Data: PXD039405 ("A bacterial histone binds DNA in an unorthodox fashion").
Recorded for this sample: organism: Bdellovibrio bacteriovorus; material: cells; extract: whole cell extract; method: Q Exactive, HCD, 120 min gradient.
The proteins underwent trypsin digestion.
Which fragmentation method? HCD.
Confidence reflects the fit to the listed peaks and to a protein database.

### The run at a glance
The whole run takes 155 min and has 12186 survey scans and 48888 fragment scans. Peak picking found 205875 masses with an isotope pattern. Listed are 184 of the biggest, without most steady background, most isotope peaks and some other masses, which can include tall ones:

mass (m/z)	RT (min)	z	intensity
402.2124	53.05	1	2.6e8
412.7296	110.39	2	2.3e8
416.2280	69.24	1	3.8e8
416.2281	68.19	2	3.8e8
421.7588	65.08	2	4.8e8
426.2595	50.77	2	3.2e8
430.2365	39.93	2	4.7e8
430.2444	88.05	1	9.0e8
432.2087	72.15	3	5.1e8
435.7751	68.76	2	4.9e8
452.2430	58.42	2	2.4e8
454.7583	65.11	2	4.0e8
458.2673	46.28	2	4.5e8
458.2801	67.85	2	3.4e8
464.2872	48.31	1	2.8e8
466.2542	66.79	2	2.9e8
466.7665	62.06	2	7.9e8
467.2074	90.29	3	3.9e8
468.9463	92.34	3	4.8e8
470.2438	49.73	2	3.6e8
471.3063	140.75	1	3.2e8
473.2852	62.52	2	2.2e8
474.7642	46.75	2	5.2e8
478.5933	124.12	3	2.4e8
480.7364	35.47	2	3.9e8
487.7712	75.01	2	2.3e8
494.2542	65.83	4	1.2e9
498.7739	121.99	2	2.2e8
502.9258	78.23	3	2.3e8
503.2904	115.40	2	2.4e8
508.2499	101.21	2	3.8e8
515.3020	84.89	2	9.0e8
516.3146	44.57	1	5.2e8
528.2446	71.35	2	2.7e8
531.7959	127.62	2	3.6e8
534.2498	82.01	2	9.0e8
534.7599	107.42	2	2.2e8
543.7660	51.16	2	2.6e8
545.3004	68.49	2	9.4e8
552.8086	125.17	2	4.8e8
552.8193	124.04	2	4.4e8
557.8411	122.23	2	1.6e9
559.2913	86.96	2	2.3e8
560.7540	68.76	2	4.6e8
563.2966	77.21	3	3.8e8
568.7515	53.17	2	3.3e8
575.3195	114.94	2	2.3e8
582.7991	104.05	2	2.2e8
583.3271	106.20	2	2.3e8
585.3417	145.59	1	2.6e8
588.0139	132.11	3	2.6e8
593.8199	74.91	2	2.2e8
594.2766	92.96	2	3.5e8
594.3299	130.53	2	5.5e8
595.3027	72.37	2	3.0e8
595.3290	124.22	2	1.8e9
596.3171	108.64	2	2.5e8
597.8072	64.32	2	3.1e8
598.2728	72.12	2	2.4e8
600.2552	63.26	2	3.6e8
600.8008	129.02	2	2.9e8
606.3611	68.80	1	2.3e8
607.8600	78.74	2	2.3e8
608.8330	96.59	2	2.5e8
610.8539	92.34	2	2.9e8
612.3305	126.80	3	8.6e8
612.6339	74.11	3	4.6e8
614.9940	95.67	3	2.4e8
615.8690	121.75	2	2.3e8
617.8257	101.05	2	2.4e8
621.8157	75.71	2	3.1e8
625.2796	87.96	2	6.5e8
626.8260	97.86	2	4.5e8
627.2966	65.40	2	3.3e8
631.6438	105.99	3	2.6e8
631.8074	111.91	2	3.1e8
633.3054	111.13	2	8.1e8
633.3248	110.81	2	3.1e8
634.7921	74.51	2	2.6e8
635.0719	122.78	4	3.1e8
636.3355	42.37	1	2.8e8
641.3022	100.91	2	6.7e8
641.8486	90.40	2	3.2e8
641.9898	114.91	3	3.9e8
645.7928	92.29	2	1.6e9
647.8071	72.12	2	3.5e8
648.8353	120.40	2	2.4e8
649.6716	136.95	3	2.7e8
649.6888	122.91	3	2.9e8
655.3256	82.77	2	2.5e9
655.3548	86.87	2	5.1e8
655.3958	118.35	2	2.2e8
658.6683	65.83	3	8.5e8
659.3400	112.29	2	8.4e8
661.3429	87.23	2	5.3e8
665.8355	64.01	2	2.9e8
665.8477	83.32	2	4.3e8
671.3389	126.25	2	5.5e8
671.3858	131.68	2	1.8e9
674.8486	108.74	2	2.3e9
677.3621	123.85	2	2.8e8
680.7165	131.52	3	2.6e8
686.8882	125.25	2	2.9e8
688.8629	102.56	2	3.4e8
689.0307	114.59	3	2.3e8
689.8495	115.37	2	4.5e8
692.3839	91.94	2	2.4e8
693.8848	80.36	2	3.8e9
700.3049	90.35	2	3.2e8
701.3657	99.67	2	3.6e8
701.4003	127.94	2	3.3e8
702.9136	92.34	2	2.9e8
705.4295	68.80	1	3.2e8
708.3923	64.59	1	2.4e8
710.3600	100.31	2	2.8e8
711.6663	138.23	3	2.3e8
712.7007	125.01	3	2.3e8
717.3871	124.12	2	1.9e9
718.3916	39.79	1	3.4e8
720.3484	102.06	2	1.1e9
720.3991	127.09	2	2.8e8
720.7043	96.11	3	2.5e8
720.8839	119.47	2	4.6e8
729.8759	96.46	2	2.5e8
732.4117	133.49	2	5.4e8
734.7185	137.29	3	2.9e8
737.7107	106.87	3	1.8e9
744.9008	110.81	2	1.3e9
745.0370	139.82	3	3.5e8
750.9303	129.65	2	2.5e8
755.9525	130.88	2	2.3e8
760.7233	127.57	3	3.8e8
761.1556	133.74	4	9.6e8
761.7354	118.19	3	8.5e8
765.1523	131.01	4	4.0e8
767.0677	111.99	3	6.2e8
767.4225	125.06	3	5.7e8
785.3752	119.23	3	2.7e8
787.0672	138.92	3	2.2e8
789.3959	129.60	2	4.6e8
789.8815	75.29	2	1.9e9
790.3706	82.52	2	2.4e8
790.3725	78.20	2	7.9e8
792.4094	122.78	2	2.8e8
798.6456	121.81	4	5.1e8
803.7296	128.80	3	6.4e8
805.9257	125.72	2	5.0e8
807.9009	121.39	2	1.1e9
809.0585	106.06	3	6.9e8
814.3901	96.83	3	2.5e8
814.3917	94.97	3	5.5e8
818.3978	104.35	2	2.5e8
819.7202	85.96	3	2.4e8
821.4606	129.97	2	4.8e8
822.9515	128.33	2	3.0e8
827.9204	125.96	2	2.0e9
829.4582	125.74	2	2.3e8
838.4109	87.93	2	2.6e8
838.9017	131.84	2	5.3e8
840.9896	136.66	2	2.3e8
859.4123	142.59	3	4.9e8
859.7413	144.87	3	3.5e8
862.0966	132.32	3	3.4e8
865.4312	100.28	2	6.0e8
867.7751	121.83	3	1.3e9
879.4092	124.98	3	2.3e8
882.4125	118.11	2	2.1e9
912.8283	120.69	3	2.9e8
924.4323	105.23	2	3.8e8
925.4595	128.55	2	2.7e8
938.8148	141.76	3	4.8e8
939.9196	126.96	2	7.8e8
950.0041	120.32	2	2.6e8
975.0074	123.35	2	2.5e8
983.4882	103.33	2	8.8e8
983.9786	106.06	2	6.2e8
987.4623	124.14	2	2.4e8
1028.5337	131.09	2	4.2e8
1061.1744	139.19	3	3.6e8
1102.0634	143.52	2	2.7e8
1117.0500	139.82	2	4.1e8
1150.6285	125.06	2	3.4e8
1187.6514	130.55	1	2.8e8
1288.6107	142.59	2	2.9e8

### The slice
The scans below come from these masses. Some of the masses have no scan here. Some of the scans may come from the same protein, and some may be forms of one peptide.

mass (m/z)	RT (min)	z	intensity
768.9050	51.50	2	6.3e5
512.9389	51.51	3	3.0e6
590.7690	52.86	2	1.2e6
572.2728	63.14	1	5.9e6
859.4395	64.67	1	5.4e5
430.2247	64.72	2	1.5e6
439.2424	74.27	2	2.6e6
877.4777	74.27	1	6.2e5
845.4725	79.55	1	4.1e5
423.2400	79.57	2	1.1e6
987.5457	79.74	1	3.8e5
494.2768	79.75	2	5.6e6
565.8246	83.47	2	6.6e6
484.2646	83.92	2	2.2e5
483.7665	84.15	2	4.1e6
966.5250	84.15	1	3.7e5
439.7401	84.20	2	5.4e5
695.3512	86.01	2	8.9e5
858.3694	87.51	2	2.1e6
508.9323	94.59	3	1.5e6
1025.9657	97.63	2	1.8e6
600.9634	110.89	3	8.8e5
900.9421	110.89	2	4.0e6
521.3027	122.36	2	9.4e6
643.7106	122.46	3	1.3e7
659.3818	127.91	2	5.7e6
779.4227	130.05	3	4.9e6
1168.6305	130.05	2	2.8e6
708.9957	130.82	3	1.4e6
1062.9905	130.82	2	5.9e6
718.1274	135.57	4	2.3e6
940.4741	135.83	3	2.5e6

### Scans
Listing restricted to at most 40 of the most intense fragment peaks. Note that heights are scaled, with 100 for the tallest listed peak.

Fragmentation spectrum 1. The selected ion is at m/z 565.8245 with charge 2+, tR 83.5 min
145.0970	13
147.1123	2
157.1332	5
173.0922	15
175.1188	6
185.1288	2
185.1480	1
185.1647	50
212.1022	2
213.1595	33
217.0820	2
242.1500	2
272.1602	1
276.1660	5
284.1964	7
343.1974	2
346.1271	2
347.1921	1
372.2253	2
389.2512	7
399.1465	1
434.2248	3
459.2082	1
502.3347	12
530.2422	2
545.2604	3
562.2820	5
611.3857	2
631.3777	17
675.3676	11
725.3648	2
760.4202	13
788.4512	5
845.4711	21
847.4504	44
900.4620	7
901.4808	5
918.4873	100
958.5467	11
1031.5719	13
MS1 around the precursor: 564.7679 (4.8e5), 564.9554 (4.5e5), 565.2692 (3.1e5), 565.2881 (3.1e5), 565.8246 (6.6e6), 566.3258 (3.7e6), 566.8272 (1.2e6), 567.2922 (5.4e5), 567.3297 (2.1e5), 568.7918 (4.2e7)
Peptide call: VLASEEILTR
How sure: high, 99%
Protein: adenosine deaminase (add, Q6MHR4)
Fragment ions:
145.0970	13	unassigned
147.1123	2	unassigned
157.1332	5	LA-CO internal
173.0922	15	unassigned
175.1188	6	y1
185.1288	2	LA internal
185.1480	1	unassigned
185.1647	50	a2
212.1022	2	unassigned
213.1595	33	b2
217.0820	2	SE internal
242.1500	2	unassigned
272.1602	1	LAS internal
276.1660	5	y2
284.1964	7	b3
343.1974	2	unassigned
346.1271	2	SEE internal
347.1921	1	unassigned
372.2253	2	y3-NH3
389.2512	7	y3
399.1465	1	unassigned
434.2248	3	unassigned
459.2082	1	SEEI internal
502.3347	12	y4
530.2422	2	unassigned
545.2604	3	unassigned
562.2820	5	unassigned
611.3857	2	unassigned
631.3777	17	y5
675.3676	11	unassigned
725.3648	2	unassigned
760.4202	13	y6
788.4512	5	unassigned
845.4711	21	unassigned
847.4504	44	y7
900.4620	7	unassigned
901.4808	5	unassigned
918.4873	100	y8
958.5467	11	unassigned
1031.5719	13	y9

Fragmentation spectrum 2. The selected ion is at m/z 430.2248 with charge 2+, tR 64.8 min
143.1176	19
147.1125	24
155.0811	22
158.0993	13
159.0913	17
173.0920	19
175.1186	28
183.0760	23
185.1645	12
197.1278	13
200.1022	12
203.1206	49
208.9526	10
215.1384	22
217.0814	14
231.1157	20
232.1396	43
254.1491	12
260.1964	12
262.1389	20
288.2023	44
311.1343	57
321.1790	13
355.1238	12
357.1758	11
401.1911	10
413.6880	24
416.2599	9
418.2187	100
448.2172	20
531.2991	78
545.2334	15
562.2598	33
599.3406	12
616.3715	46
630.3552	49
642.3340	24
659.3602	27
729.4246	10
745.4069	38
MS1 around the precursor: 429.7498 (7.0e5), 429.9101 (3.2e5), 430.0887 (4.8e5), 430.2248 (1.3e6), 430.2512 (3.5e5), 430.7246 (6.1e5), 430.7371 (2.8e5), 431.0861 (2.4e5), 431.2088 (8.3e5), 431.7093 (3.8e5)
Peptide call: EAQIWGR
How sure: high, 99%
Protein: PilZ domain-containing protein (Bd1996, Q6MLL2)
Fragment ions:
143.1176	19	unassigned
147.1125	24	unassigned
155.0811	22	unassigned
158.0993	13	unassigned
159.0913	17	imm. W
173.0920	19	a2
175.1186	28	y1
183.0760	23	b2-H2O
185.1645	12	unassigned
197.1278	13	unassigned
200.1022	12	AQ internal
203.1206	49	unassigned
208.9526	10	unassigned
215.1384	22	unassigned
217.0814	14	unassigned
231.1157	20	unassigned
232.1396	43	y2
254.1491	12	unassigned
260.1964	12	unassigned
262.1389	20	unassigned
288.2023	44	unassigned
311.1343	57	b3-H2O
321.1790	13	unassigned
355.1238	12	unassigned
357.1758	11	unassigned
401.1911	10	y3-NH3
413.6880	24	unassigned
416.2599	9	unassigned
418.2187	100	y3
448.2172	20	unassigned
531.2991	78	y4
545.2334	15	unassigned
562.2598	33	unassigned
599.3406	12	unassigned
616.3715	46	unassigned
630.3552	49	unassigned
642.3340	24	y5-NH3
659.3602	27	y5
729.4246	10	unassigned
745.4069	38	unassigned

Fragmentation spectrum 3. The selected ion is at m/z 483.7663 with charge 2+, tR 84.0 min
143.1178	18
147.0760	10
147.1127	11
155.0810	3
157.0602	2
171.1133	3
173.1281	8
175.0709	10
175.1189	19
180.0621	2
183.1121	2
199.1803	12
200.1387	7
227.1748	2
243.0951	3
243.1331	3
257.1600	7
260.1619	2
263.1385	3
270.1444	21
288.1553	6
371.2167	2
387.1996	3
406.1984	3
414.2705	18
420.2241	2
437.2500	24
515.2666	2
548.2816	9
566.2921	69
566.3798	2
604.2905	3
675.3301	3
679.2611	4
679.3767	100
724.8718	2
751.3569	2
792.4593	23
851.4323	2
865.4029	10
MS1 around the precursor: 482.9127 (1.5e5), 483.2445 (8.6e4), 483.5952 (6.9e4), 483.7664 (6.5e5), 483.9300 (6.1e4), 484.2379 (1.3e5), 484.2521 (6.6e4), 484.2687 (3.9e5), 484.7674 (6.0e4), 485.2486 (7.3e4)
Peptide call: SSIIEYVR
How sure: high, 99%
Protein: PilZ domain-containing protein (Bd1996, Q6MLL2)
Fragment ions:
143.1178	18	unassigned
147.0760	10	a2
147.1127	11	unassigned
155.0810	3	unassigned
157.0602	2	b2-H2O
171.1133	3	unassigned
173.1281	8	unassigned
175.0709	10	b2
175.1189	19	y1
180.0621	2	unassigned
183.1121	2	unassigned
199.1803	12	II-CO internal
200.1387	7	unassigned
227.1748	2	II internal
243.0951	3	unassigned
243.1331	3	IE internal
257.1600	7	y2-NH3
260.1619	2	a3
263.1385	3	YV internal
270.1444	21	b3-H2O
288.1553	6	b3
371.2167	2	unassigned
387.1996	3	unassigned
406.1984	3	IEY internal
414.2705	18	unassigned
420.2241	2	y3-NH3
437.2500	24	y3
515.2666	2	unassigned
548.2816	9	y4-H2O
566.2921	69	y4
566.3798	2	unassigned
604.2905	3	unassigned
675.3301	3	b6-H2O
679.2611	4	unassigned
679.3767	100	y5
724.8718	2	unassigned
751.3569	2	unassigned
792.4593	23	y6
851.4323	2	unassigned
865.4029	10	unassigned

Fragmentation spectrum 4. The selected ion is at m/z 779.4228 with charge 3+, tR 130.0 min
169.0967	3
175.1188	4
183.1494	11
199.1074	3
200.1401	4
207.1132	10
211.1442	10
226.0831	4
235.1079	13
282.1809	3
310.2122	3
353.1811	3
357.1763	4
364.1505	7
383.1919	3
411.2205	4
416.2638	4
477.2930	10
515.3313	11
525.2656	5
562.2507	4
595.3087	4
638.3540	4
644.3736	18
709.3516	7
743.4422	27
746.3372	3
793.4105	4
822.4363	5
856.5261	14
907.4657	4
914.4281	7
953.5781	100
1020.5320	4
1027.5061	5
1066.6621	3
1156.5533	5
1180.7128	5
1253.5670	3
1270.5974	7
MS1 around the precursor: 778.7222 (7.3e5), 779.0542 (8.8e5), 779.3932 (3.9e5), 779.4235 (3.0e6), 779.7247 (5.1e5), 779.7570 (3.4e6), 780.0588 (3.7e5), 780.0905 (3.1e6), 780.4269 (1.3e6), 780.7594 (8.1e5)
Peptide call: YAEPTPSPALENLPLVEVQIR
How sure: high, 99%
Protein: Outer membrane protein beta-barrel domain-containing protein (Bd3894, Q6MGN0)
Fragment ions:
169.0967	3	PA internal
175.1188	4	y1
183.1494	11	LP-CO internal
199.1074	3	PT internal
200.1401	4	unassigned
207.1132	10	a2
211.1442	10	LP internal
226.0831	4	unassigned
235.1079	13	b2
282.1809	3	PAL internal
310.2122	3	PLV internal
353.1811	3	PSPA internal
357.1763	4	LEN internal
364.1505	7	b3
383.1919	3	PTPS internal
411.2205	4	unassigned
416.2638	4	y3
477.2930	10	y8++
515.3313	11	y4
525.2656	5	PALEN internal
562.2507	4	b5
595.3087	4	PSPALE internal
638.3540	4	PALENL internal
644.3736	18	y5
709.3516	7	unassigned
743.4422	27	y6
746.3372	3	b7
793.4105	4	unassigned
822.4363	5	unassigned
856.5261	14	y7
907.4657	4	unassigned
914.4281	7	b9
953.5781	100	y8
1020.5320	4	unassigned
1027.5061	5	b10
1066.6621	3	y9
1156.5533	5	b11
1180.7128	5	y10
1253.5670	3	b12-NH3
1270.5974	7	b12

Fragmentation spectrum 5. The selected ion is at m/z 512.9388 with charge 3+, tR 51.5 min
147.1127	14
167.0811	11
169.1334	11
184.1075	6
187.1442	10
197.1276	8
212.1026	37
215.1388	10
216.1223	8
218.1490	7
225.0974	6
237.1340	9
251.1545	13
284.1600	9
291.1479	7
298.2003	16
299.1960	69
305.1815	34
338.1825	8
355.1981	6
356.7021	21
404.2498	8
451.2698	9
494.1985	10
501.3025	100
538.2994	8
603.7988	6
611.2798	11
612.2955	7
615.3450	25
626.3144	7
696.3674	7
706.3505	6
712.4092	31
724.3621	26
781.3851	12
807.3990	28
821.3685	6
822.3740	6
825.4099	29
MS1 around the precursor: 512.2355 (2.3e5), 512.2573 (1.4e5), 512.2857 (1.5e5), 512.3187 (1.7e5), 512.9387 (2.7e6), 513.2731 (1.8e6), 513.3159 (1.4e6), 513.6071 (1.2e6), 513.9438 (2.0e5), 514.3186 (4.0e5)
Peptide call: ITVHSGETPNPVSAK
How sure: high, 99%
Protein: adenosine deaminase (add, Q6MHR4)
Fragment ions:
147.1127	14	y1
167.0811	11	unassigned
169.1334	11	unassigned
184.1075	6	PN-CO internal
187.1442	10	a2
197.1276	8	b2-H2O
212.1026	37	PN internal
215.1388	10	b2
216.1223	8	unassigned
218.1490	7	y2
225.0974	6	HS internal
237.1340	9	VH internal
251.1545	13	y5++
284.1600	9	PVS internal
291.1479	7	unassigned
298.2003	16	unassigned
299.1960	69	unassigned
305.1815	34	y3
338.1825	8	TVH internal
355.1981	6	PVSA internal
356.7021	21	y7++
404.2498	8	y4
451.2698	9	b4
494.1985	10	unassigned
501.3025	100	y5
538.2994	8	b5
603.7988	6	unassigned
611.2798	11	unassigned
612.2955	7	unassigned
615.3450	25	y6
626.3144	7	unassigned
696.3674	7	a7
706.3505	6	b7-H2O
712.4092	31	unassigned
724.3621	26	b7
781.3851	12	unassigned
807.3990	28	b8-H2O
821.3685	6	unassigned
822.3740	6	unassigned
825.4099	29	b8

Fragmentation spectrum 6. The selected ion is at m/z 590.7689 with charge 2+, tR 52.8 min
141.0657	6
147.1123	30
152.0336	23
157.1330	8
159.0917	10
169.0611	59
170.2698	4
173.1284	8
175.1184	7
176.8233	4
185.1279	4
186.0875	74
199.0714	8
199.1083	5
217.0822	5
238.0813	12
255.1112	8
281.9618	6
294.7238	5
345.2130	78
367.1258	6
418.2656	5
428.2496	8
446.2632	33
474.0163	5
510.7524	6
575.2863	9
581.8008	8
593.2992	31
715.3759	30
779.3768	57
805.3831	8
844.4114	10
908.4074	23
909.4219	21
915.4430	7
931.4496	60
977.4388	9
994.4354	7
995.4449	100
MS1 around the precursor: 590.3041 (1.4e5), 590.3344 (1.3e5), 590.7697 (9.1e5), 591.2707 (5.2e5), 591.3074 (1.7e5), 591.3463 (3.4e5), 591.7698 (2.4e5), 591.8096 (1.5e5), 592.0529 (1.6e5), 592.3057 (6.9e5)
Peptide call: GQSEWM(ox)TPTK
How sure: high, 99%
Protein: PilZ domain-containing protein (Bd1996, Q6MLL2)
Fragment ions:
141.0657	6	unassigned
147.1123	30	y1
152.0336	23	unassigned
157.1330	8	unassigned
159.0917	10	imm. W
169.0611	59	b2-NH3
170.2698	4	unassigned
173.1284	8	unassigned
175.1184	7	unassigned
176.8233	4	unassigned
185.1279	4	unassigned
186.0875	74	b2
199.0714	8	SE-H2O internal
199.1083	5	TP internal
217.0822	5	SE internal
238.0813	12	unassigned
255.1112	8	b3-H2O
281.9618	6	unassigned
294.7238	5	unassigned
345.2130	78	y3
367.1258	6	unassigned
418.2656	5	unassigned
428.2496	8	y4-H2O
446.2632	33	y4
474.0163	5	unassigned
510.7524	6	unassigned
575.2863	9	y5-H2O
581.8008	8	unassigned
593.2992	31	y5
715.3759	30	y6-CH4SO
779.3768	57	y6
805.3831	8	unassigned
844.4114	10	unassigned
908.4074	23	y7
909.4219	21	unassigned
915.4430	7	unassigned
931.4496	60	y8-CH4SO
977.4388	9	y8-H2O
994.4354	7	unassigned
995.4449	100	y8

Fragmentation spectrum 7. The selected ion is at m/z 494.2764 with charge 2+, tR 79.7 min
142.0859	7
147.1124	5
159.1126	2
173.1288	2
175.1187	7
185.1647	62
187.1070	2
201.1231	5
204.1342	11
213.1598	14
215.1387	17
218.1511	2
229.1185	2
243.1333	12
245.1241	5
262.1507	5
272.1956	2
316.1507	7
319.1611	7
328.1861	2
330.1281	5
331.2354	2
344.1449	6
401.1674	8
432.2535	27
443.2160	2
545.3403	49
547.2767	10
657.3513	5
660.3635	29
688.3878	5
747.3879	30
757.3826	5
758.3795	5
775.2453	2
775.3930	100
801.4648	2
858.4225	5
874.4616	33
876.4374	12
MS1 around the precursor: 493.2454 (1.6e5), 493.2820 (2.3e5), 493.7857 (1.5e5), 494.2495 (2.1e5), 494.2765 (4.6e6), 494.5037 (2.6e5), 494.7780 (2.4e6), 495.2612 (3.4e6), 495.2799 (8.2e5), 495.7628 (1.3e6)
Peptide call: IVDDLGISR
How sure: high, 99%
Protein: PilZ domain-containing protein (Bd1996, Q6MLL2)
Fragment ions:
142.0859	7	unassigned
147.1124	5	unassigned
159.1126	2	unassigned
173.1288	2	IS-CO internal
175.1187	7	y1
185.1647	62	a2
187.1070	2	unassigned
201.1231	5	IS internal
204.1342	11	unassigned
213.1598	14	b2
215.1387	17	unassigned
218.1511	2	unassigned
229.1185	2	DL internal
243.1333	12	unassigned
245.1241	5	y2-NH3
262.1507	5	y2
272.1956	2	unassigned
316.1507	7	unassigned
319.1611	7	unassigned
328.1861	2	b3
330.1281	5	VDD internal
331.2354	2	unassigned
344.1449	6	DDL internal
401.1674	8	DDLG internal
432.2535	27	y4
443.2160	2	b4
545.3403	49	y5
547.2767	10	unassigned
657.3513	5	unassigned
660.3635	29	y6
688.3878	5	unassigned
747.3879	30	unassigned
757.3826	5	y7-H2O
758.3795	5	unassigned
775.2453	2	unassigned
775.3930	100	y7
801.4648	2	unassigned
858.4225	5	unassigned
874.4616	33	y8
876.4374	12	unassigned

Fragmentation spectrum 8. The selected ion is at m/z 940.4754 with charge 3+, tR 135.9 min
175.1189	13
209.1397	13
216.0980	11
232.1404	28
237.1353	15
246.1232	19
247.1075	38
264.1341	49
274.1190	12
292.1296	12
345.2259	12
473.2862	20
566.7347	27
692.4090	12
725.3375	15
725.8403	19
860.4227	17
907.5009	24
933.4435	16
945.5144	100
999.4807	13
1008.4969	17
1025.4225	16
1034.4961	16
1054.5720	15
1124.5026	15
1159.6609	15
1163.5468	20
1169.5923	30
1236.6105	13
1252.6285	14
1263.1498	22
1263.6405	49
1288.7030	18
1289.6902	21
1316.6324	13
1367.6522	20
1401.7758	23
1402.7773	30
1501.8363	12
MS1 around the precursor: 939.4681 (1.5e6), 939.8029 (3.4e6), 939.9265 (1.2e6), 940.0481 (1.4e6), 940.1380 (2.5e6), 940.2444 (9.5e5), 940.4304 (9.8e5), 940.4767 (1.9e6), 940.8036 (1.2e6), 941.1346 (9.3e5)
Peptide call: QYPGATSVDMEHVIETIPFLDQAVR isolated at M+3
How sure: fairly high, 90%
Protein: Uncharacterized protein (Bd1978, Q6MLM9)
Fragment ions:
175.1189	13	y1
209.1397	13	unassigned
216.0980	11	unassigned
232.1404	28	unassigned
237.1353	15	unassigned
246.1232	19	unassigned
247.1075	38	unassigned
264.1341	49	a2
274.1190	12	b2-H2O
292.1296	12	b2
345.2259	12	y3
473.2862	20	y4
566.7347	27	unassigned
692.4090	12	unassigned
725.3375	15	unassigned
725.8403	19	unassigned
860.4227	17	unassigned
907.5009	24	unassigned
933.4435	16	unassigned
945.5144	100	y8
999.4807	13	unassigned
1008.4969	17	unassigned
1025.4225	16	unassigned
1034.4961	16	unassigned
1054.5720	15	unassigned
1124.5026	15	unassigned
1159.6609	15	y10
1163.5468	20	b21-H2O++
1169.5923	30	unassigned
1236.6105	13	b22++
1252.6285	14	unassigned
1263.1498	22	y23++
1263.6405	49	y23++ iso1
1288.7030	18	y11
1289.6902	21	unassigned
1316.6324	13	unassigned
1367.6522	20	unassigned
1401.7758	23	y12
1402.7773	30	y12 iso1
1501.8363	12	unassigned

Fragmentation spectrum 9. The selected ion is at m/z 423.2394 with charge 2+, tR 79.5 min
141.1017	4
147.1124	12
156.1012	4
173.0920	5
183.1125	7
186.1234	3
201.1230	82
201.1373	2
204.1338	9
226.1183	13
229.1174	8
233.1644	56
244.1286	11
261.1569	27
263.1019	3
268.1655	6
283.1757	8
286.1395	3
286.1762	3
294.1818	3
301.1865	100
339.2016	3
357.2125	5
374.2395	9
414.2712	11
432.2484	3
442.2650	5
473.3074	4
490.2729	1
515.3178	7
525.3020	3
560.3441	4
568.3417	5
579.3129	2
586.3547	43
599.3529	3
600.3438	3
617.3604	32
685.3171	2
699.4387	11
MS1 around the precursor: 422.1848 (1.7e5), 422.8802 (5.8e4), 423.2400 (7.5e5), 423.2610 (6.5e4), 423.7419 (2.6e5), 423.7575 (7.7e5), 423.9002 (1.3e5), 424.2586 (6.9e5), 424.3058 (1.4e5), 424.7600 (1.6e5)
Peptide call: DLGSVLNK
How sure: high, 99%
Protein: adenosine deaminase (add, Q6MHR4)
Fragment ions:
141.1017	4	unassigned
147.1124	12	y1
156.1012	4	unassigned
173.0920	5	unassigned
183.1125	7	unassigned
186.1234	3	unassigned
201.1230	82	a2
201.1373	2	unassigned
204.1338	9	unassigned
226.1183	13	unassigned
229.1174	8	b2
233.1644	56	unassigned
244.1286	11	y2-NH3
261.1569	27	y2
263.1019	3	unassigned
268.1655	6	unassigned
283.1757	8	unassigned
286.1395	3	b3
286.1762	3	unassigned
294.1818	3	unassigned
301.1865	100	unassigned
339.2016	3	unassigned
357.2125	5	y3-NH3
374.2395	9	y3
414.2712	11	unassigned
432.2484	3	unassigned
442.2650	5	unassigned
473.3074	4	y4
490.2729	1	unassigned
515.3178	7	unassigned
525.3020	3	unassigned
560.3441	4	y5
568.3417	5	unassigned
579.3129	2	unassigned
586.3547	43	unassigned
599.3529	3	y6-H2O
600.3438	3	unassigned
617.3604	32	y6
685.3171	2	unassigned
699.4387	11	unassigned
Probably mixed in: FLATLPGK [z=2] - y2 = 204.1338 | y3 = 301.1865 | y4 = 414.2712 | y5 = 515.3178 | y6 = 586.3547 | y7 = 699.4387

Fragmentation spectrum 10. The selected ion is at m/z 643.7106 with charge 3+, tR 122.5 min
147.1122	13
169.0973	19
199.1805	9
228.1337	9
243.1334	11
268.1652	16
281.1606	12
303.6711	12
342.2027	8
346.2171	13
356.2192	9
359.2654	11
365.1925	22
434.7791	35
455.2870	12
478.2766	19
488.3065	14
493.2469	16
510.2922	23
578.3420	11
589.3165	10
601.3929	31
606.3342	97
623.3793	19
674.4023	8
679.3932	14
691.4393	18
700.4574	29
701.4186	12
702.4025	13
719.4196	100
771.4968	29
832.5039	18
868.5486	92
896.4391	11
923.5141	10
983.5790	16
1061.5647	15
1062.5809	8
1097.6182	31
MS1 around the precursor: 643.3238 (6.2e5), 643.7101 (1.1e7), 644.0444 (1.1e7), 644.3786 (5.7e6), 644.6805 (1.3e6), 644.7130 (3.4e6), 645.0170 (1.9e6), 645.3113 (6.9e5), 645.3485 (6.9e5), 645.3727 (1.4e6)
Peptide call: IGHGIQIINDPAVLELVK
How sure: high, 99%
Protein: adenosine deaminase (add, Q6MHR4)
Fragment ions:
147.1122	13	y1
169.0973	19	PA internal
199.1805	9	unassigned
228.1337	9	IN internal
243.1334	11	LE internal
268.1652	16	PAV internal
281.1606	12	unassigned
303.6711	12	b6++
342.2027	8	VLE internal
346.2171	13	unassigned
356.2192	9	LEL internal
359.2654	11	y3
365.1925	22	b4
434.7791	35	y8++
455.2870	12	VLEL internal
478.2766	19	b5
488.3065	14	y4
493.2469	16	unassigned
510.2922	23	PAVLE internal
578.3420	11	a6
589.3165	10	unassigned
601.3929	31	y5
606.3342	97	b6
623.3793	19	PAVLEL internal
674.4023	8	unassigned
679.3932	14	unassigned
691.4393	18	unassigned
700.4574	29	y6
701.4186	12	unassigned
702.4025	13	unassigned
719.4196	100	b7
771.4968	29	y7
832.5039	18	b8
868.5486	92	y8
896.4391	11	unassigned
923.5141	10	unassigned
983.5790	16	y9
1061.5647	15	b10
1062.5809	8	unassigned
1097.6182	31	y10

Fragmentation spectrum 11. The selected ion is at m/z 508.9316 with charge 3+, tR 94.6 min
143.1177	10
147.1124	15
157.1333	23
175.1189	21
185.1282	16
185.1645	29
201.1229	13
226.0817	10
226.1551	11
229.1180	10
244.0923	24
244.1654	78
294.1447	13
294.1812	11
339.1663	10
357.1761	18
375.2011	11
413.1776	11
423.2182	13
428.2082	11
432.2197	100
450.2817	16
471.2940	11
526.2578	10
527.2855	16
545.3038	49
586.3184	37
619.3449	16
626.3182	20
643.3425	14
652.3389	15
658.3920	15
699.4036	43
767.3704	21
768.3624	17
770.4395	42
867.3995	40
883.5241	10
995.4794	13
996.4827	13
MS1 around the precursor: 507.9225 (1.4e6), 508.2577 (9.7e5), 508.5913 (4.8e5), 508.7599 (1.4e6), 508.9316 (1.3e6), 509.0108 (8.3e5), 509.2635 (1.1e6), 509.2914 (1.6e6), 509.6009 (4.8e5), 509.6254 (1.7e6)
Peptide call: WVHDSIEILGAER
How sure: high, 99%
Protein: adenosine deaminase (add, Q6MHR4)
Fragment ions:
143.1177	10	unassigned
147.1124	15	unassigned
157.1333	23	unassigned
175.1189	21	y1
185.1282	16	unassigned
185.1645	29	unassigned
201.1229	13	unassigned
226.0817	10	unassigned
226.1551	11	unassigned
229.1180	10	unassigned
244.0923	24	unassigned
244.1654	78	unassigned
294.1447	13	unassigned
294.1812	11	unassigned
339.1663	10	unassigned
357.1761	18	unassigned
375.2011	11	y3
413.1776	11	unassigned
423.2182	13	b3
428.2082	11	unassigned
432.2197	100	y4
450.2817	16	unassigned
471.2940	11	unassigned
526.2578	10	unassigned
527.2855	16	unassigned
545.3038	49	y5
586.3184	37	unassigned
619.3449	16	unassigned
626.3182	20	unassigned
643.3425	14	unassigned
652.3389	15	unassigned
658.3920	15	y6
699.4036	43	unassigned
767.3704	21	unassigned
768.3624	17	unassigned
770.4395	42	unassigned
867.3995	40	b7
883.5241	10	unassigned
995.4794	13	unassigned
996.4827	13	unassigned
Probably mixed in: IVSNTGALALDQVPK [z=3] - y1 = 147.1124 | y2 = 244.1654 | y4 = 471.2940 | y5 = 586.3184 | b7 = 643.3425 | y6 = 699.4036 | y7 = 770.4395 | y8 = 883.5241

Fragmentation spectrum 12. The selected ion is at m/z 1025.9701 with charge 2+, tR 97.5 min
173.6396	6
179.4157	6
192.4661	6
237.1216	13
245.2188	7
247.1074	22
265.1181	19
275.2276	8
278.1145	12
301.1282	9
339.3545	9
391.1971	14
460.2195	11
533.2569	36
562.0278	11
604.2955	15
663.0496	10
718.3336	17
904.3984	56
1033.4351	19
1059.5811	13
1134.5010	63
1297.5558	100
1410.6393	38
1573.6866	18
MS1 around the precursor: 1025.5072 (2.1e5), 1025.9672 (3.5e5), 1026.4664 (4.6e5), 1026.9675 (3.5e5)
Peptide call: YTVNYLYTEGENAGEEAK
How sure: high, 99%
Protein: Uncharacterized protein (Bd1978, Q6MLM9)
Fragment ions:
173.6396	6	unassigned
179.4157	6	unassigned
192.4661	6	unassigned
237.1216	13	a2
245.2188	7	unassigned
247.1074	22	b2-H2O
265.1181	19	b2
275.2276	8	unassigned
278.1145	12	NY internal
301.1282	9	unassigned
339.3545	9	unassigned
391.1971	14	NYL internal
460.2195	11	b4-H2O
533.2569	36	y5
562.0278	11	unassigned
604.2955	15	y6
663.0496	10	unassigned
718.3336	17	y7
904.3984	56	y9
1033.4351	19	y10
1059.5811	13	unassigned
1134.5010	63	y11
1297.5558	100	y12
1410.6393	38	y13
1573.6866	18	y14

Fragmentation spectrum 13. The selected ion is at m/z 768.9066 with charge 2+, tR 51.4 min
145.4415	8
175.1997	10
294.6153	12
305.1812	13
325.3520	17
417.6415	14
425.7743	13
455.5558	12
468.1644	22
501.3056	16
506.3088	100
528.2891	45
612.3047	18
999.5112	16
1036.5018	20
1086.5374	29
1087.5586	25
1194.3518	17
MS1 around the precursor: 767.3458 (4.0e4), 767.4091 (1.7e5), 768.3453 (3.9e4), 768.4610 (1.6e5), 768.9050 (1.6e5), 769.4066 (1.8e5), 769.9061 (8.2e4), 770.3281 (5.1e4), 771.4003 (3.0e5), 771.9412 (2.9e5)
Peptide call: ITVHSGETPNPVSAK
How sure: fairly high, 90%
Protein: adenosine deaminase (add, Q6MHR4)
Fragment ions:
145.4415	8	unassigned
175.1997	10	unassigned
294.6153	12	unassigned
305.1812	13	y3
325.3520	17	unassigned
417.6415	14	unassigned
425.7743	13	unassigned
455.5558	12	unassigned
468.1644	22	unassigned
501.3056	16	y5
506.3088	100	unassigned
528.2891	45	unassigned
612.3047	18	y12++
999.5112	16	y10
1036.5018	20	b10
1086.5374	29	y11
1087.5586	25	unassigned
1194.3518	17	unassigned

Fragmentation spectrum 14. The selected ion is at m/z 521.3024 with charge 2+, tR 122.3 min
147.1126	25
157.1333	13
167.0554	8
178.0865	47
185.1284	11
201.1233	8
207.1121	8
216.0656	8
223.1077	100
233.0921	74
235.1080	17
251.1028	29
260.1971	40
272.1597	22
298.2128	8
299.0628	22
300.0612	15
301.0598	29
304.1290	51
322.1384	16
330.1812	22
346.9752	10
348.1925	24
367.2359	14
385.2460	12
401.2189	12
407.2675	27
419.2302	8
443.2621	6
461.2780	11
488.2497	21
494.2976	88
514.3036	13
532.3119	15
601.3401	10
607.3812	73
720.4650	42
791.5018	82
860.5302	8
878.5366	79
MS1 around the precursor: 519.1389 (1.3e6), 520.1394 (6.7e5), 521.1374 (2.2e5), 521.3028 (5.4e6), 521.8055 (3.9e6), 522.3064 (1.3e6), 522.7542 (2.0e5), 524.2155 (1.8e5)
Peptide call: YSALISFLK
How sure: high, 99%
Protein: PilZ domain-containing protein (Bd1996, Q6MLL2)
Fragment ions:
147.1126	25	y1
157.1333	13	AL-CO internal
167.0554	8	unassigned
178.0865	47	unassigned
185.1284	11	AL internal
201.1233	8	IS internal
207.1121	8	SF-CO internal
216.0656	8	unassigned
223.1077	100	a2
233.0921	74	b2-H2O
235.1080	17	SF internal
251.1028	29	b2
260.1971	40	y2
272.1597	22	SAL internal
298.2128	8	ALI internal
299.0628	22	unassigned
300.0612	15	unassigned
301.0598	29	unassigned
304.1290	51	b3-H2O
322.1384	16	b3
330.1812	22	ISF-H2O internal
346.9752	10	unassigned
348.1925	24	ISF internal
367.2359	14	unassigned
385.2460	12	SALI internal
401.2189	12	unassigned
407.2675	27	y3
419.2302	8	unassigned
443.2621	6	unassigned
461.2780	11	LISF internal
488.2497	21	unassigned
494.2976	88	y4
514.3036	13	unassigned
532.3119	15	unassigned
601.3401	10	unassigned
607.3812	73	y5
720.4650	42	y6
791.5018	82	y7
860.5302	8	y8-H2O
878.5366	79	y8

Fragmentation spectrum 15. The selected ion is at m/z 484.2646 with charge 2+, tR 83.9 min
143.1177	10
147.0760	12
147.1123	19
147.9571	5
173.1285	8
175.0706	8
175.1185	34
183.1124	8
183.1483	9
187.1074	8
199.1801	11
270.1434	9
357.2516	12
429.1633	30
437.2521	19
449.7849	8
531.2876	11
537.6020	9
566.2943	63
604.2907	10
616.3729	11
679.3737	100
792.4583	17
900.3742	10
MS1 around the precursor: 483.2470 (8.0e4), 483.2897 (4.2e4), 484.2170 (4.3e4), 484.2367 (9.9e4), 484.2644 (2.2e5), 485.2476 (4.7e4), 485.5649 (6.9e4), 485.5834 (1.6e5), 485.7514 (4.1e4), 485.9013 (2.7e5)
Peptide call: SSIIEYVR isolated at M+1
How sure: fairly high, 90%
Protein: PilZ domain-containing protein (Bd1996, Q6MLL2)
Fragment ions:
143.1177	10	unassigned
147.0760	12	a2
147.1123	19	unassigned
147.9571	5	unassigned
173.1285	8	unassigned
175.0706	8	b2
175.1185	34	y1
183.1124	8	unassigned
183.1483	9	unassigned
187.1074	8	unassigned
199.1801	11	unassigned
270.1434	9	b3-H2O
357.2516	12	unassigned
429.1633	30	unassigned
437.2521	19	y3
449.7849	8	unassigned
531.2876	11	unassigned
537.6020	9	unassigned
566.2943	63	y4
604.2907	10	unassigned
616.3729	11	unassigned
679.3737	100	y5
792.4583	17	y6
900.3742	10	unassigned

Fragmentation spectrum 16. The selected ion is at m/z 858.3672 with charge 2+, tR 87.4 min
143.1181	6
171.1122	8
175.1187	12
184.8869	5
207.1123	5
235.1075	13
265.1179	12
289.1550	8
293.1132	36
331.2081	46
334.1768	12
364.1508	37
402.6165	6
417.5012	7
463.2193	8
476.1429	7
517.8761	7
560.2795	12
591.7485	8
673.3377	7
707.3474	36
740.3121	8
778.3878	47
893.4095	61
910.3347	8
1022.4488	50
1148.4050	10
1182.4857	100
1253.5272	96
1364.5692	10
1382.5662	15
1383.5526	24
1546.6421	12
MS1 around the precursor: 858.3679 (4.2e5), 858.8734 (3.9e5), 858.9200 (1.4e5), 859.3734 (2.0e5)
Peptide call: VAYEAC(cam)EDAFNDGVR
How sure: high, 99%
Protein: adenosine deaminase (add, Q6MHR4)
Fragment ions:
143.1181	6	a2
171.1122	8	b2
175.1187	12	y1
184.8869	5	unassigned
207.1123	5	AY-CO internal
235.1075	13	AY internal
265.1179	12	YE-CO internal
289.1550	8	unassigned
293.1132	36	YE internal
331.2081	46	y3
334.1768	12	b3
364.1508	37	AYE internal
402.6165	6	unassigned
417.5012	7	unassigned
463.2193	8	b4
476.1429	7	AC(cam)ED internal
517.8761	7	unassigned
560.2795	12	y5
591.7485	8	y10++
673.3377	7	unassigned
707.3474	36	y6
740.3121	8	unassigned
778.3878	47	y7
893.4095	61	y8
910.3347	8	unassigned
1022.4488	50	y9
1148.4050	10	unassigned
1182.4857	100	y10
1253.5272	96	y11
1364.5692	10	y12-H2O
1382.5662	15	y12
1383.5526	24	unassigned
1546.6421	12	unassigned

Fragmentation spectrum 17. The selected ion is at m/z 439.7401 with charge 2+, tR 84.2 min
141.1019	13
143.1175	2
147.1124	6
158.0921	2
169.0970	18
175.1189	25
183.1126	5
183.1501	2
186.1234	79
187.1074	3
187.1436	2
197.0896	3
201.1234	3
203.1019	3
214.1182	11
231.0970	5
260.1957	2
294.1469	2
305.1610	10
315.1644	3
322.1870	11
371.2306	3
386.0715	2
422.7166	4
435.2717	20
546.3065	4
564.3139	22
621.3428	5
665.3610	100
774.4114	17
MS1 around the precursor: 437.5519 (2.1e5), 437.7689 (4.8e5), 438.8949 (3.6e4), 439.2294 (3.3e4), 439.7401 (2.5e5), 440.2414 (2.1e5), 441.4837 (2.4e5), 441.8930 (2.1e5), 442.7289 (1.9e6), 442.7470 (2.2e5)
Peptide call: NVTELFR
How sure: high, 99%
Protein: Lipoprotein (Bd1231, Q6MNL7)
Fragment ions:
141.1019	13	unassigned
143.1175	2	unassigned
147.1124	6	unassigned
158.0921	2	y1-NH3
169.0970	18	unassigned
175.1189	25	y1
183.1126	5	VT-H2O internal
183.1501	2	unassigned
186.1234	79	a2
187.1074	3	unassigned
187.1436	2	unassigned
197.0896	3	b2-NH3
201.1234	3	VT internal
203.1019	3	TE-CO internal
214.1182	11	b2
231.0970	5	TE internal
260.1957	2	unassigned
294.1469	2	unassigned
305.1610	10	y2-NH3
315.1644	3	b3
322.1870	11	y2
371.2306	3	unassigned
386.0715	2	unassigned
422.7166	4	unassigned
435.2717	20	y3
546.3065	4	y4-H2O
564.3139	22	y4
621.3428	5	unassigned
665.3610	100	y5
774.4114	17	unassigned

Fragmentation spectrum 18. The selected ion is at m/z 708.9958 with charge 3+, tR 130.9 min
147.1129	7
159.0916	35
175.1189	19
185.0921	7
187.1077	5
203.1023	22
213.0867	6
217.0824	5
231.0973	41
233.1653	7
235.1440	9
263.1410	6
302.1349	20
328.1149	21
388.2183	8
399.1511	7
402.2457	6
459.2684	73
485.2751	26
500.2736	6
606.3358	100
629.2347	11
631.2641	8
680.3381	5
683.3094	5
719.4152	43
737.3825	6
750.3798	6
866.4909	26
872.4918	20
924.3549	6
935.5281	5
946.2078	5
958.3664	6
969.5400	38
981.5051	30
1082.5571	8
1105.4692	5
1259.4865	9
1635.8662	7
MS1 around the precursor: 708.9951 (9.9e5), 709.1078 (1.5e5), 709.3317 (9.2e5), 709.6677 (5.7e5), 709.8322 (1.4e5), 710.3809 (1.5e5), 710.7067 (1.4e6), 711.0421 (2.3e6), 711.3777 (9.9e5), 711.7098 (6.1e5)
Peptide call: TEAPDDPDTTTDFLFGGGLR
How sure: high, 99%
Protein: Outer membrane protein beta-barrel domain-containing protein (Bd3894, Q6MGN0)
Fragment ions:
147.1129	7	unassigned
159.0916	35	unassigned
175.1189	19	y1
185.0921	7	unassigned
187.1077	5	unassigned
203.1023	22	a2
213.0867	6	b2-H2O
217.0824	5	DT internal
231.0973	41	b2
233.1653	7	unassigned
235.1440	9	unassigned
263.1410	6	unassigned
302.1349	20	b3
328.1149	21	PDD internal
388.2183	8	unassigned
399.1511	7	APDD internal
402.2457	6	y4
459.2684	73	y5
485.2751	26	unassigned
500.2736	6	unassigned
606.3358	100	y6
629.2347	11	b6
631.2641	8	unassigned
680.3381	5	unassigned
683.3094	5	unassigned
719.4152	43	y7
737.3825	6	unassigned
750.3798	6	unassigned
866.4909	26	y8
872.4918	20	unassigned
924.3549	6	b9-H2O
935.5281	5	unassigned
946.2078	5	unassigned
958.3664	6	unassigned
969.5400	38	unassigned
981.5051	30	y9
1082.5571	8	y10
1105.4692	5	unassigned
1259.4865	9	b12
1635.8662	7	unassigned

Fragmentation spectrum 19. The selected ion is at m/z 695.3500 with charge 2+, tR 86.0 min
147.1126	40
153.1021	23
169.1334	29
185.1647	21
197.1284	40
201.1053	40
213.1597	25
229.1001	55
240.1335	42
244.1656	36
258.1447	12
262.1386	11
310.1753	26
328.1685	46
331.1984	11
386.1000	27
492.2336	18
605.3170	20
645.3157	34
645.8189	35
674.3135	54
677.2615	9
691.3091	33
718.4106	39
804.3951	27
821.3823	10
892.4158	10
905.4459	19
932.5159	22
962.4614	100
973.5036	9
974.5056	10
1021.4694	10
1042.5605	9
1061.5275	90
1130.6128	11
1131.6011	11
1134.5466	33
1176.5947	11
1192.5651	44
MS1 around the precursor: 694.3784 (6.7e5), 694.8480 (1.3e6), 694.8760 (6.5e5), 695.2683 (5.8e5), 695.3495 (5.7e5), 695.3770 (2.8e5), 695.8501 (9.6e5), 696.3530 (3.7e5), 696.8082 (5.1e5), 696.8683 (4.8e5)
Peptide call: VPMVGTLAC(cam)ESPK isolated at M+1
How sure: high, 99%
Protein: PilZ domain-containing protein (Bd1996, Q6MLL2)
Fragment ions:
147.1126	40	y1
153.1021	23	unassigned
169.1334	29	a2
185.1647	21	unassigned
197.1284	40	b2
201.1053	40	PM-CO internal
213.1597	25	unassigned
229.1001	55	PM internal
240.1335	42	VGT-H2O internal
244.1656	36	y2
258.1447	12	VGT internal
262.1386	11	unassigned
310.1753	26	unassigned
328.1685	46	b3
331.1984	11	y3
386.1000	27	unassigned
492.2336	18	unassigned
605.3170	20	unassigned
645.3157	34	y12++
645.8189	35	y12++ iso1
674.3135	54	unassigned
677.2615	9	unassigned
691.3091	33	y6
718.4106	39	unassigned
804.3951	27	y7
821.3823	10	unassigned
892.4158	10	unassigned
905.4459	19	y8
932.5159	22	unassigned
962.4614	100	y9
973.5036	9	unassigned
974.5056	10	unassigned
1021.4694	10	unassigned
1042.5605	9	unassigned
1061.5275	90	y10
1130.6128	11	unassigned
1131.6011	11	unassigned
1134.5466	33	unassigned
1176.5947	11	unassigned
1192.5651	44	y11

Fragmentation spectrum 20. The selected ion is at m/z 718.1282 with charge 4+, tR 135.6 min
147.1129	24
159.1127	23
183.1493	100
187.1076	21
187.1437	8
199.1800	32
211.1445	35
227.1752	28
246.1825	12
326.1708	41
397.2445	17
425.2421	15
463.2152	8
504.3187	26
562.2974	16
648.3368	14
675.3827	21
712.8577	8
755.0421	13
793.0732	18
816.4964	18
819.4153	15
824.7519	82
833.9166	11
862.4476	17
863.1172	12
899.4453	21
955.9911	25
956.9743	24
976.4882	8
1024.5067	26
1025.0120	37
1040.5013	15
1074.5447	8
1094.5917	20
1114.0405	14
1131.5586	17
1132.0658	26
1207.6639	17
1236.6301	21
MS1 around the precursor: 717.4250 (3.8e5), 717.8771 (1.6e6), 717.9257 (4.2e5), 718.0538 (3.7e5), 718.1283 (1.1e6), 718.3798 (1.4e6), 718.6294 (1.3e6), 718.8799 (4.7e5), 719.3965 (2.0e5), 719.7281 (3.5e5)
Peptide call: none found

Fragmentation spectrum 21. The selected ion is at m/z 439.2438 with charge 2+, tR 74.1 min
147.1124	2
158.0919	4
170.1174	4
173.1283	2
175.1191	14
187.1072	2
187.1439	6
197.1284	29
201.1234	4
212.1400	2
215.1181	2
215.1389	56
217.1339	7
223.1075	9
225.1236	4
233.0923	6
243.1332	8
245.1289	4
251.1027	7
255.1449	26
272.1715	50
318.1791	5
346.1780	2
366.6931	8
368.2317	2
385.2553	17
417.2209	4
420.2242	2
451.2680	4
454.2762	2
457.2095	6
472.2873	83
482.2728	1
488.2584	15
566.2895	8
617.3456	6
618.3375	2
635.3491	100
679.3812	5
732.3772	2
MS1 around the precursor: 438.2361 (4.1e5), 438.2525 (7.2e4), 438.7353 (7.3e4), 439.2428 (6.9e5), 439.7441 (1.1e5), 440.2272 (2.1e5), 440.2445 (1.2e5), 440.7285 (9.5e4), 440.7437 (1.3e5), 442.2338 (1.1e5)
Peptide call: EIYSIPR
How sure: high, 99%
Protein: PilZ domain-containing protein (Bd1996, Q6MLL2)
Fragment ions:
147.1124	2	unassigned
158.0919	4	y1-NH3
170.1174	4	unassigned
173.1283	2	SI-CO internal
175.1191	14	y1
187.1072	2	unassigned
187.1439	6	unassigned
197.1284	29	unassigned
201.1234	4	SI internal
212.1400	2	unassigned
215.1181	2	unassigned
215.1389	56	a2
217.1339	7	unassigned
223.1075	9	YS-CO internal
225.1236	4	b2-H2O
233.0923	6	YS-H2O internal
243.1332	8	b2
245.1289	4	unassigned
251.1027	7	YS internal
255.1449	26	y2-NH3
272.1715	50	y2
318.1791	5	y5++
346.1780	2	unassigned
366.6931	8	unassigned
368.2317	2	y3-NH3
385.2553	17	y3
417.2209	4	unassigned
420.2242	2	unassigned
451.2680	4	unassigned
454.2762	2	y4-H2O
457.2095	6	unassigned
472.2873	83	y4
482.2728	1	unassigned
488.2584	15	unassigned
566.2895	8	unassigned
617.3456	6	y5-H2O
618.3375	2	unassigned
635.3491	100	y5
679.3812	5	unassigned
732.3772	2	unassigned

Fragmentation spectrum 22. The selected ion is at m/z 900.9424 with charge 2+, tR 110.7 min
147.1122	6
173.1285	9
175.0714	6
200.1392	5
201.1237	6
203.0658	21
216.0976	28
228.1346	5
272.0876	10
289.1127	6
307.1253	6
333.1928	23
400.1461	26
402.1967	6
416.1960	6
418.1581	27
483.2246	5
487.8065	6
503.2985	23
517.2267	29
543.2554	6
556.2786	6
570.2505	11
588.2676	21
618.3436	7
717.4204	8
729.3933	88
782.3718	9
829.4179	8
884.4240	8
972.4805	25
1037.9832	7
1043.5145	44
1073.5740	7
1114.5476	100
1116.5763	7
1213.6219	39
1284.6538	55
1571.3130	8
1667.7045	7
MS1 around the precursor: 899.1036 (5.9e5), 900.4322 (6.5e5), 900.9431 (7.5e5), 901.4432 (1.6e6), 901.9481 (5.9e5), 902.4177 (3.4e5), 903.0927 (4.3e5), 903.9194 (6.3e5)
Peptide call: DSSQVAVAANEPEGLWK
How sure: high, 99%
Protein: PilZ domain-containing protein (Bd1996, Q6MLL2)
Fragment ions:
147.1122	6	y1
173.1285	9	unassigned
175.0714	6	a2
200.1392	5	QV-CO internal
201.1237	6	unassigned
203.0658	21	b2
216.0976	28	SQ internal
228.1346	5	QV internal
272.0876	10	b3-H2O
289.1127	6	unassigned
307.1253	6	unassigned
333.1928	23	y2
400.1461	26	b4-H2O
402.1967	6	SSQV internal
416.1960	6	unassigned
418.1581	27	b4
483.2246	5	unassigned
487.8065	6	unassigned
503.2985	23	y4
517.2267	29	b5
543.2554	6	unassigned
556.2786	6	unassigned
570.2505	11	b6-H2O
588.2676	21	b6
618.3436	7	unassigned
717.4204	8	unassigned
729.3933	88	y6
782.3718	9	unassigned
829.4179	8	unassigned
884.4240	8	unassigned
972.4805	25	y8
1037.9832	7	unassigned
1043.5145	44	y9
1073.5740	7	unassigned
1114.5476	100	y10
1116.5763	7	unassigned
1213.6219	39	y11
1284.6538	55	y12
1571.3130	8	unassigned
1667.7045	7	unassigned

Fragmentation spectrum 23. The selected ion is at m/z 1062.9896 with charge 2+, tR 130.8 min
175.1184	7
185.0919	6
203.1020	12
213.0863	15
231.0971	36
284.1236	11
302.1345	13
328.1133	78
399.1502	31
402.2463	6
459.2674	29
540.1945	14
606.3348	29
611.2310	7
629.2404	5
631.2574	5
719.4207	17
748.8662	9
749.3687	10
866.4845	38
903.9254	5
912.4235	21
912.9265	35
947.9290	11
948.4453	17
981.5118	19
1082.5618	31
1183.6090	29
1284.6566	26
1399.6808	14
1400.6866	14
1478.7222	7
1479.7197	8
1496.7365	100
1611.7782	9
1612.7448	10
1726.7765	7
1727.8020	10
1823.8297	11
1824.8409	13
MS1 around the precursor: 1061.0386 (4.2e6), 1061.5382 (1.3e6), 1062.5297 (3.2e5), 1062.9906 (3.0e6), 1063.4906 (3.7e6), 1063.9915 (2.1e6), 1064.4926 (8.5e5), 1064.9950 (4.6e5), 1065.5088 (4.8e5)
Same neutral mass as scan 18, at another charge and at about the same time. Shared peaks include scan 18's y1, y4, y5, y6, y7, y8, y9 and y10.
Peptide call: TEAPDDPDTTTDFLFGGGLR
How sure: high, 99%
Protein: Outer membrane protein beta-barrel domain-containing protein (Bd3894, Q6MGN0)
Fragment ions:
175.1184	7	y1
185.0919	6	unassigned
203.1020	12	a2
213.0863	15	b2-H2O
231.0971	36	b2
284.1236	11	b3-H2O
302.1345	13	b3
328.1133	78	PDD internal
399.1502	31	APDD internal
402.2463	6	y4
459.2674	29	y5
540.1945	14	PDDPD internal
606.3348	29	y6
611.2310	7	b6-H2O
629.2404	5	b6
631.2574	5	PDTTTD internal
719.4207	17	y7
748.8662	9	y14++
749.3687	10	y14++ iso1
866.4845	38	y8
903.9254	5	unassigned
912.4235	21	y17++
912.9265	35	y17++ iso1
947.9290	11	unassigned
948.4453	17	unassigned
981.5118	19	y9
1082.5618	31	y10
1183.6090	29	y11
1284.6566	26	y12
1399.6808	14	y13
1400.6866	14	y13 iso1
1478.7222	7	y14-H2O
1479.7197	8	y14-NH3
1496.7365	100	y14
1611.7782	9	unassigned
1612.7448	10	unassigned
1726.7765	7	y16
1727.8020	10	unassigned
1823.8297	11	y17
1824.8409	13	y17 iso1

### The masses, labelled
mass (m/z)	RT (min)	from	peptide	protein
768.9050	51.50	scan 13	ITVHSGETPNPVSAK	add
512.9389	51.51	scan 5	ITVHSGETPNPVSAK	add
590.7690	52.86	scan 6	GQSEWM(ox)TPTK	PilZ domain-containing protein (Q6MLL2)
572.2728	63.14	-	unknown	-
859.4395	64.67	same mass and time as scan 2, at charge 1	EAQIWGR	PilZ domain-containing protein (Q6MLL2)
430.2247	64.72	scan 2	EAQIWGR	PilZ domain-containing protein (Q6MLL2)
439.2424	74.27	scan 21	EIYSIPR	PilZ domain-containing protein (Q6MLL2)
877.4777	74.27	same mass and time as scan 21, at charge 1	EIYSIPR	PilZ domain-containing protein (Q6MLL2)
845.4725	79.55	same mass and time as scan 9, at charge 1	DLGSVLNK	add
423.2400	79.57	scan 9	DLGSVLNK	add
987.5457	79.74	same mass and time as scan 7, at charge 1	IVDDLGISR	PilZ domain-containing protein (Q6MLL2)
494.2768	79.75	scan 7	IVDDLGISR	PilZ domain-containing protein (Q6MLL2)
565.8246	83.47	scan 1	VLASEEILTR	add
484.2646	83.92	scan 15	SSIIEYVR isolated at M+1	PilZ domain-containing protein (Q6MLL2)
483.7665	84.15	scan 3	SSIIEYVR	PilZ domain-containing protein (Q6MLL2)
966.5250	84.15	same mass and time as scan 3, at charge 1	SSIIEYVR	PilZ domain-containing protein (Q6MLL2)
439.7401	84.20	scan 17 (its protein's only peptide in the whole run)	NVTELFR	Lipoprotein (Q6MNL7) (rests on one peptide)
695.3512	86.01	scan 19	VPMVGTLAC(cam)ESPK isolated at M+1	PilZ domain-containing protein (Q6MLL2)
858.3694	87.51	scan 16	VAYEAC(cam)EDAFNDGVR	add
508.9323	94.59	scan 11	WVHDSIEILGAER	add
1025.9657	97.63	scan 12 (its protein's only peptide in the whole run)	YTVNYLYTEGENAGEEAK	Uncharacterized protein (Q6MLM9) (rests on one peptide)
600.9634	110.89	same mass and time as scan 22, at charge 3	DSSQVAVAANEPEGLWK	PilZ domain-containing protein (Q6MLL2)
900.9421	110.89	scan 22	DSSQVAVAANEPEGLWK	PilZ domain-containing protein (Q6MLL2)
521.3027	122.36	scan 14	YSALISFLK	PilZ domain-containing protein (Q6MLL2)
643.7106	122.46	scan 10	IGHGIQIINDPAVLELVK	add
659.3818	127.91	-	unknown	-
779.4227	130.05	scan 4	YAEPTPSPALENLPLVEVQIR	Outer membrane protein beta-barrel domain-containing protein (Q6MGN0)
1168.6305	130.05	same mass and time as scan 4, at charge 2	YAEPTPSPALENLPLVEVQIR	Outer membrane protein beta-barrel domain-containing protein (Q6MGN0)
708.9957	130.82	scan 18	TEAPDDPDTTTDFLFGGGLR	Outer membrane protein beta-barrel domain-containing protein (Q6MGN0)
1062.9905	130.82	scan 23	TEAPDDPDTTTDFLFGGGLR	Outer membrane protein beta-barrel domain-containing protein (Q6MGN0)
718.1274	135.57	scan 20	unknown	-
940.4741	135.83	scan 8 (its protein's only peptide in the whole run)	QYPGATSVDMEHVIETIPFLDQAVR isolated at M+3	Uncharacterized protein (Q6MLM9) (rests on one peptide)

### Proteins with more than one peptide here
- Scans 1, 5, 9, 10, 11, 13 and 16: 6 peptides of adenosine deaminase (add, Q6MHR4). These scans cover residues 60-67, 74-98 and 200-245 of its 341 residues.
- Scans 2, 3, 6, 7, 14, 15, 19, 21 and 22: 8 peptides of PilZ domain-containing protein (Bd1996, Q6MLL2). These scans cover residues 32-48, 55-71, 84-92, 112-127, 133-145 and 215-222 of its 227 residues.
- Scans 4, 18 and 23: 2 peptides of Outer membrane protein beta-barrel domain-containing protein (Bd3894, Q6MGN0). These scans cover residues 108-128 and 307-326 of its 329 residues.
- Scans 8 and 12: 2 peptides of Uncharacterized protein (Bd1978, Q6MLM9). These scans cover residues 47-64 and 115-139 of its 169 residues.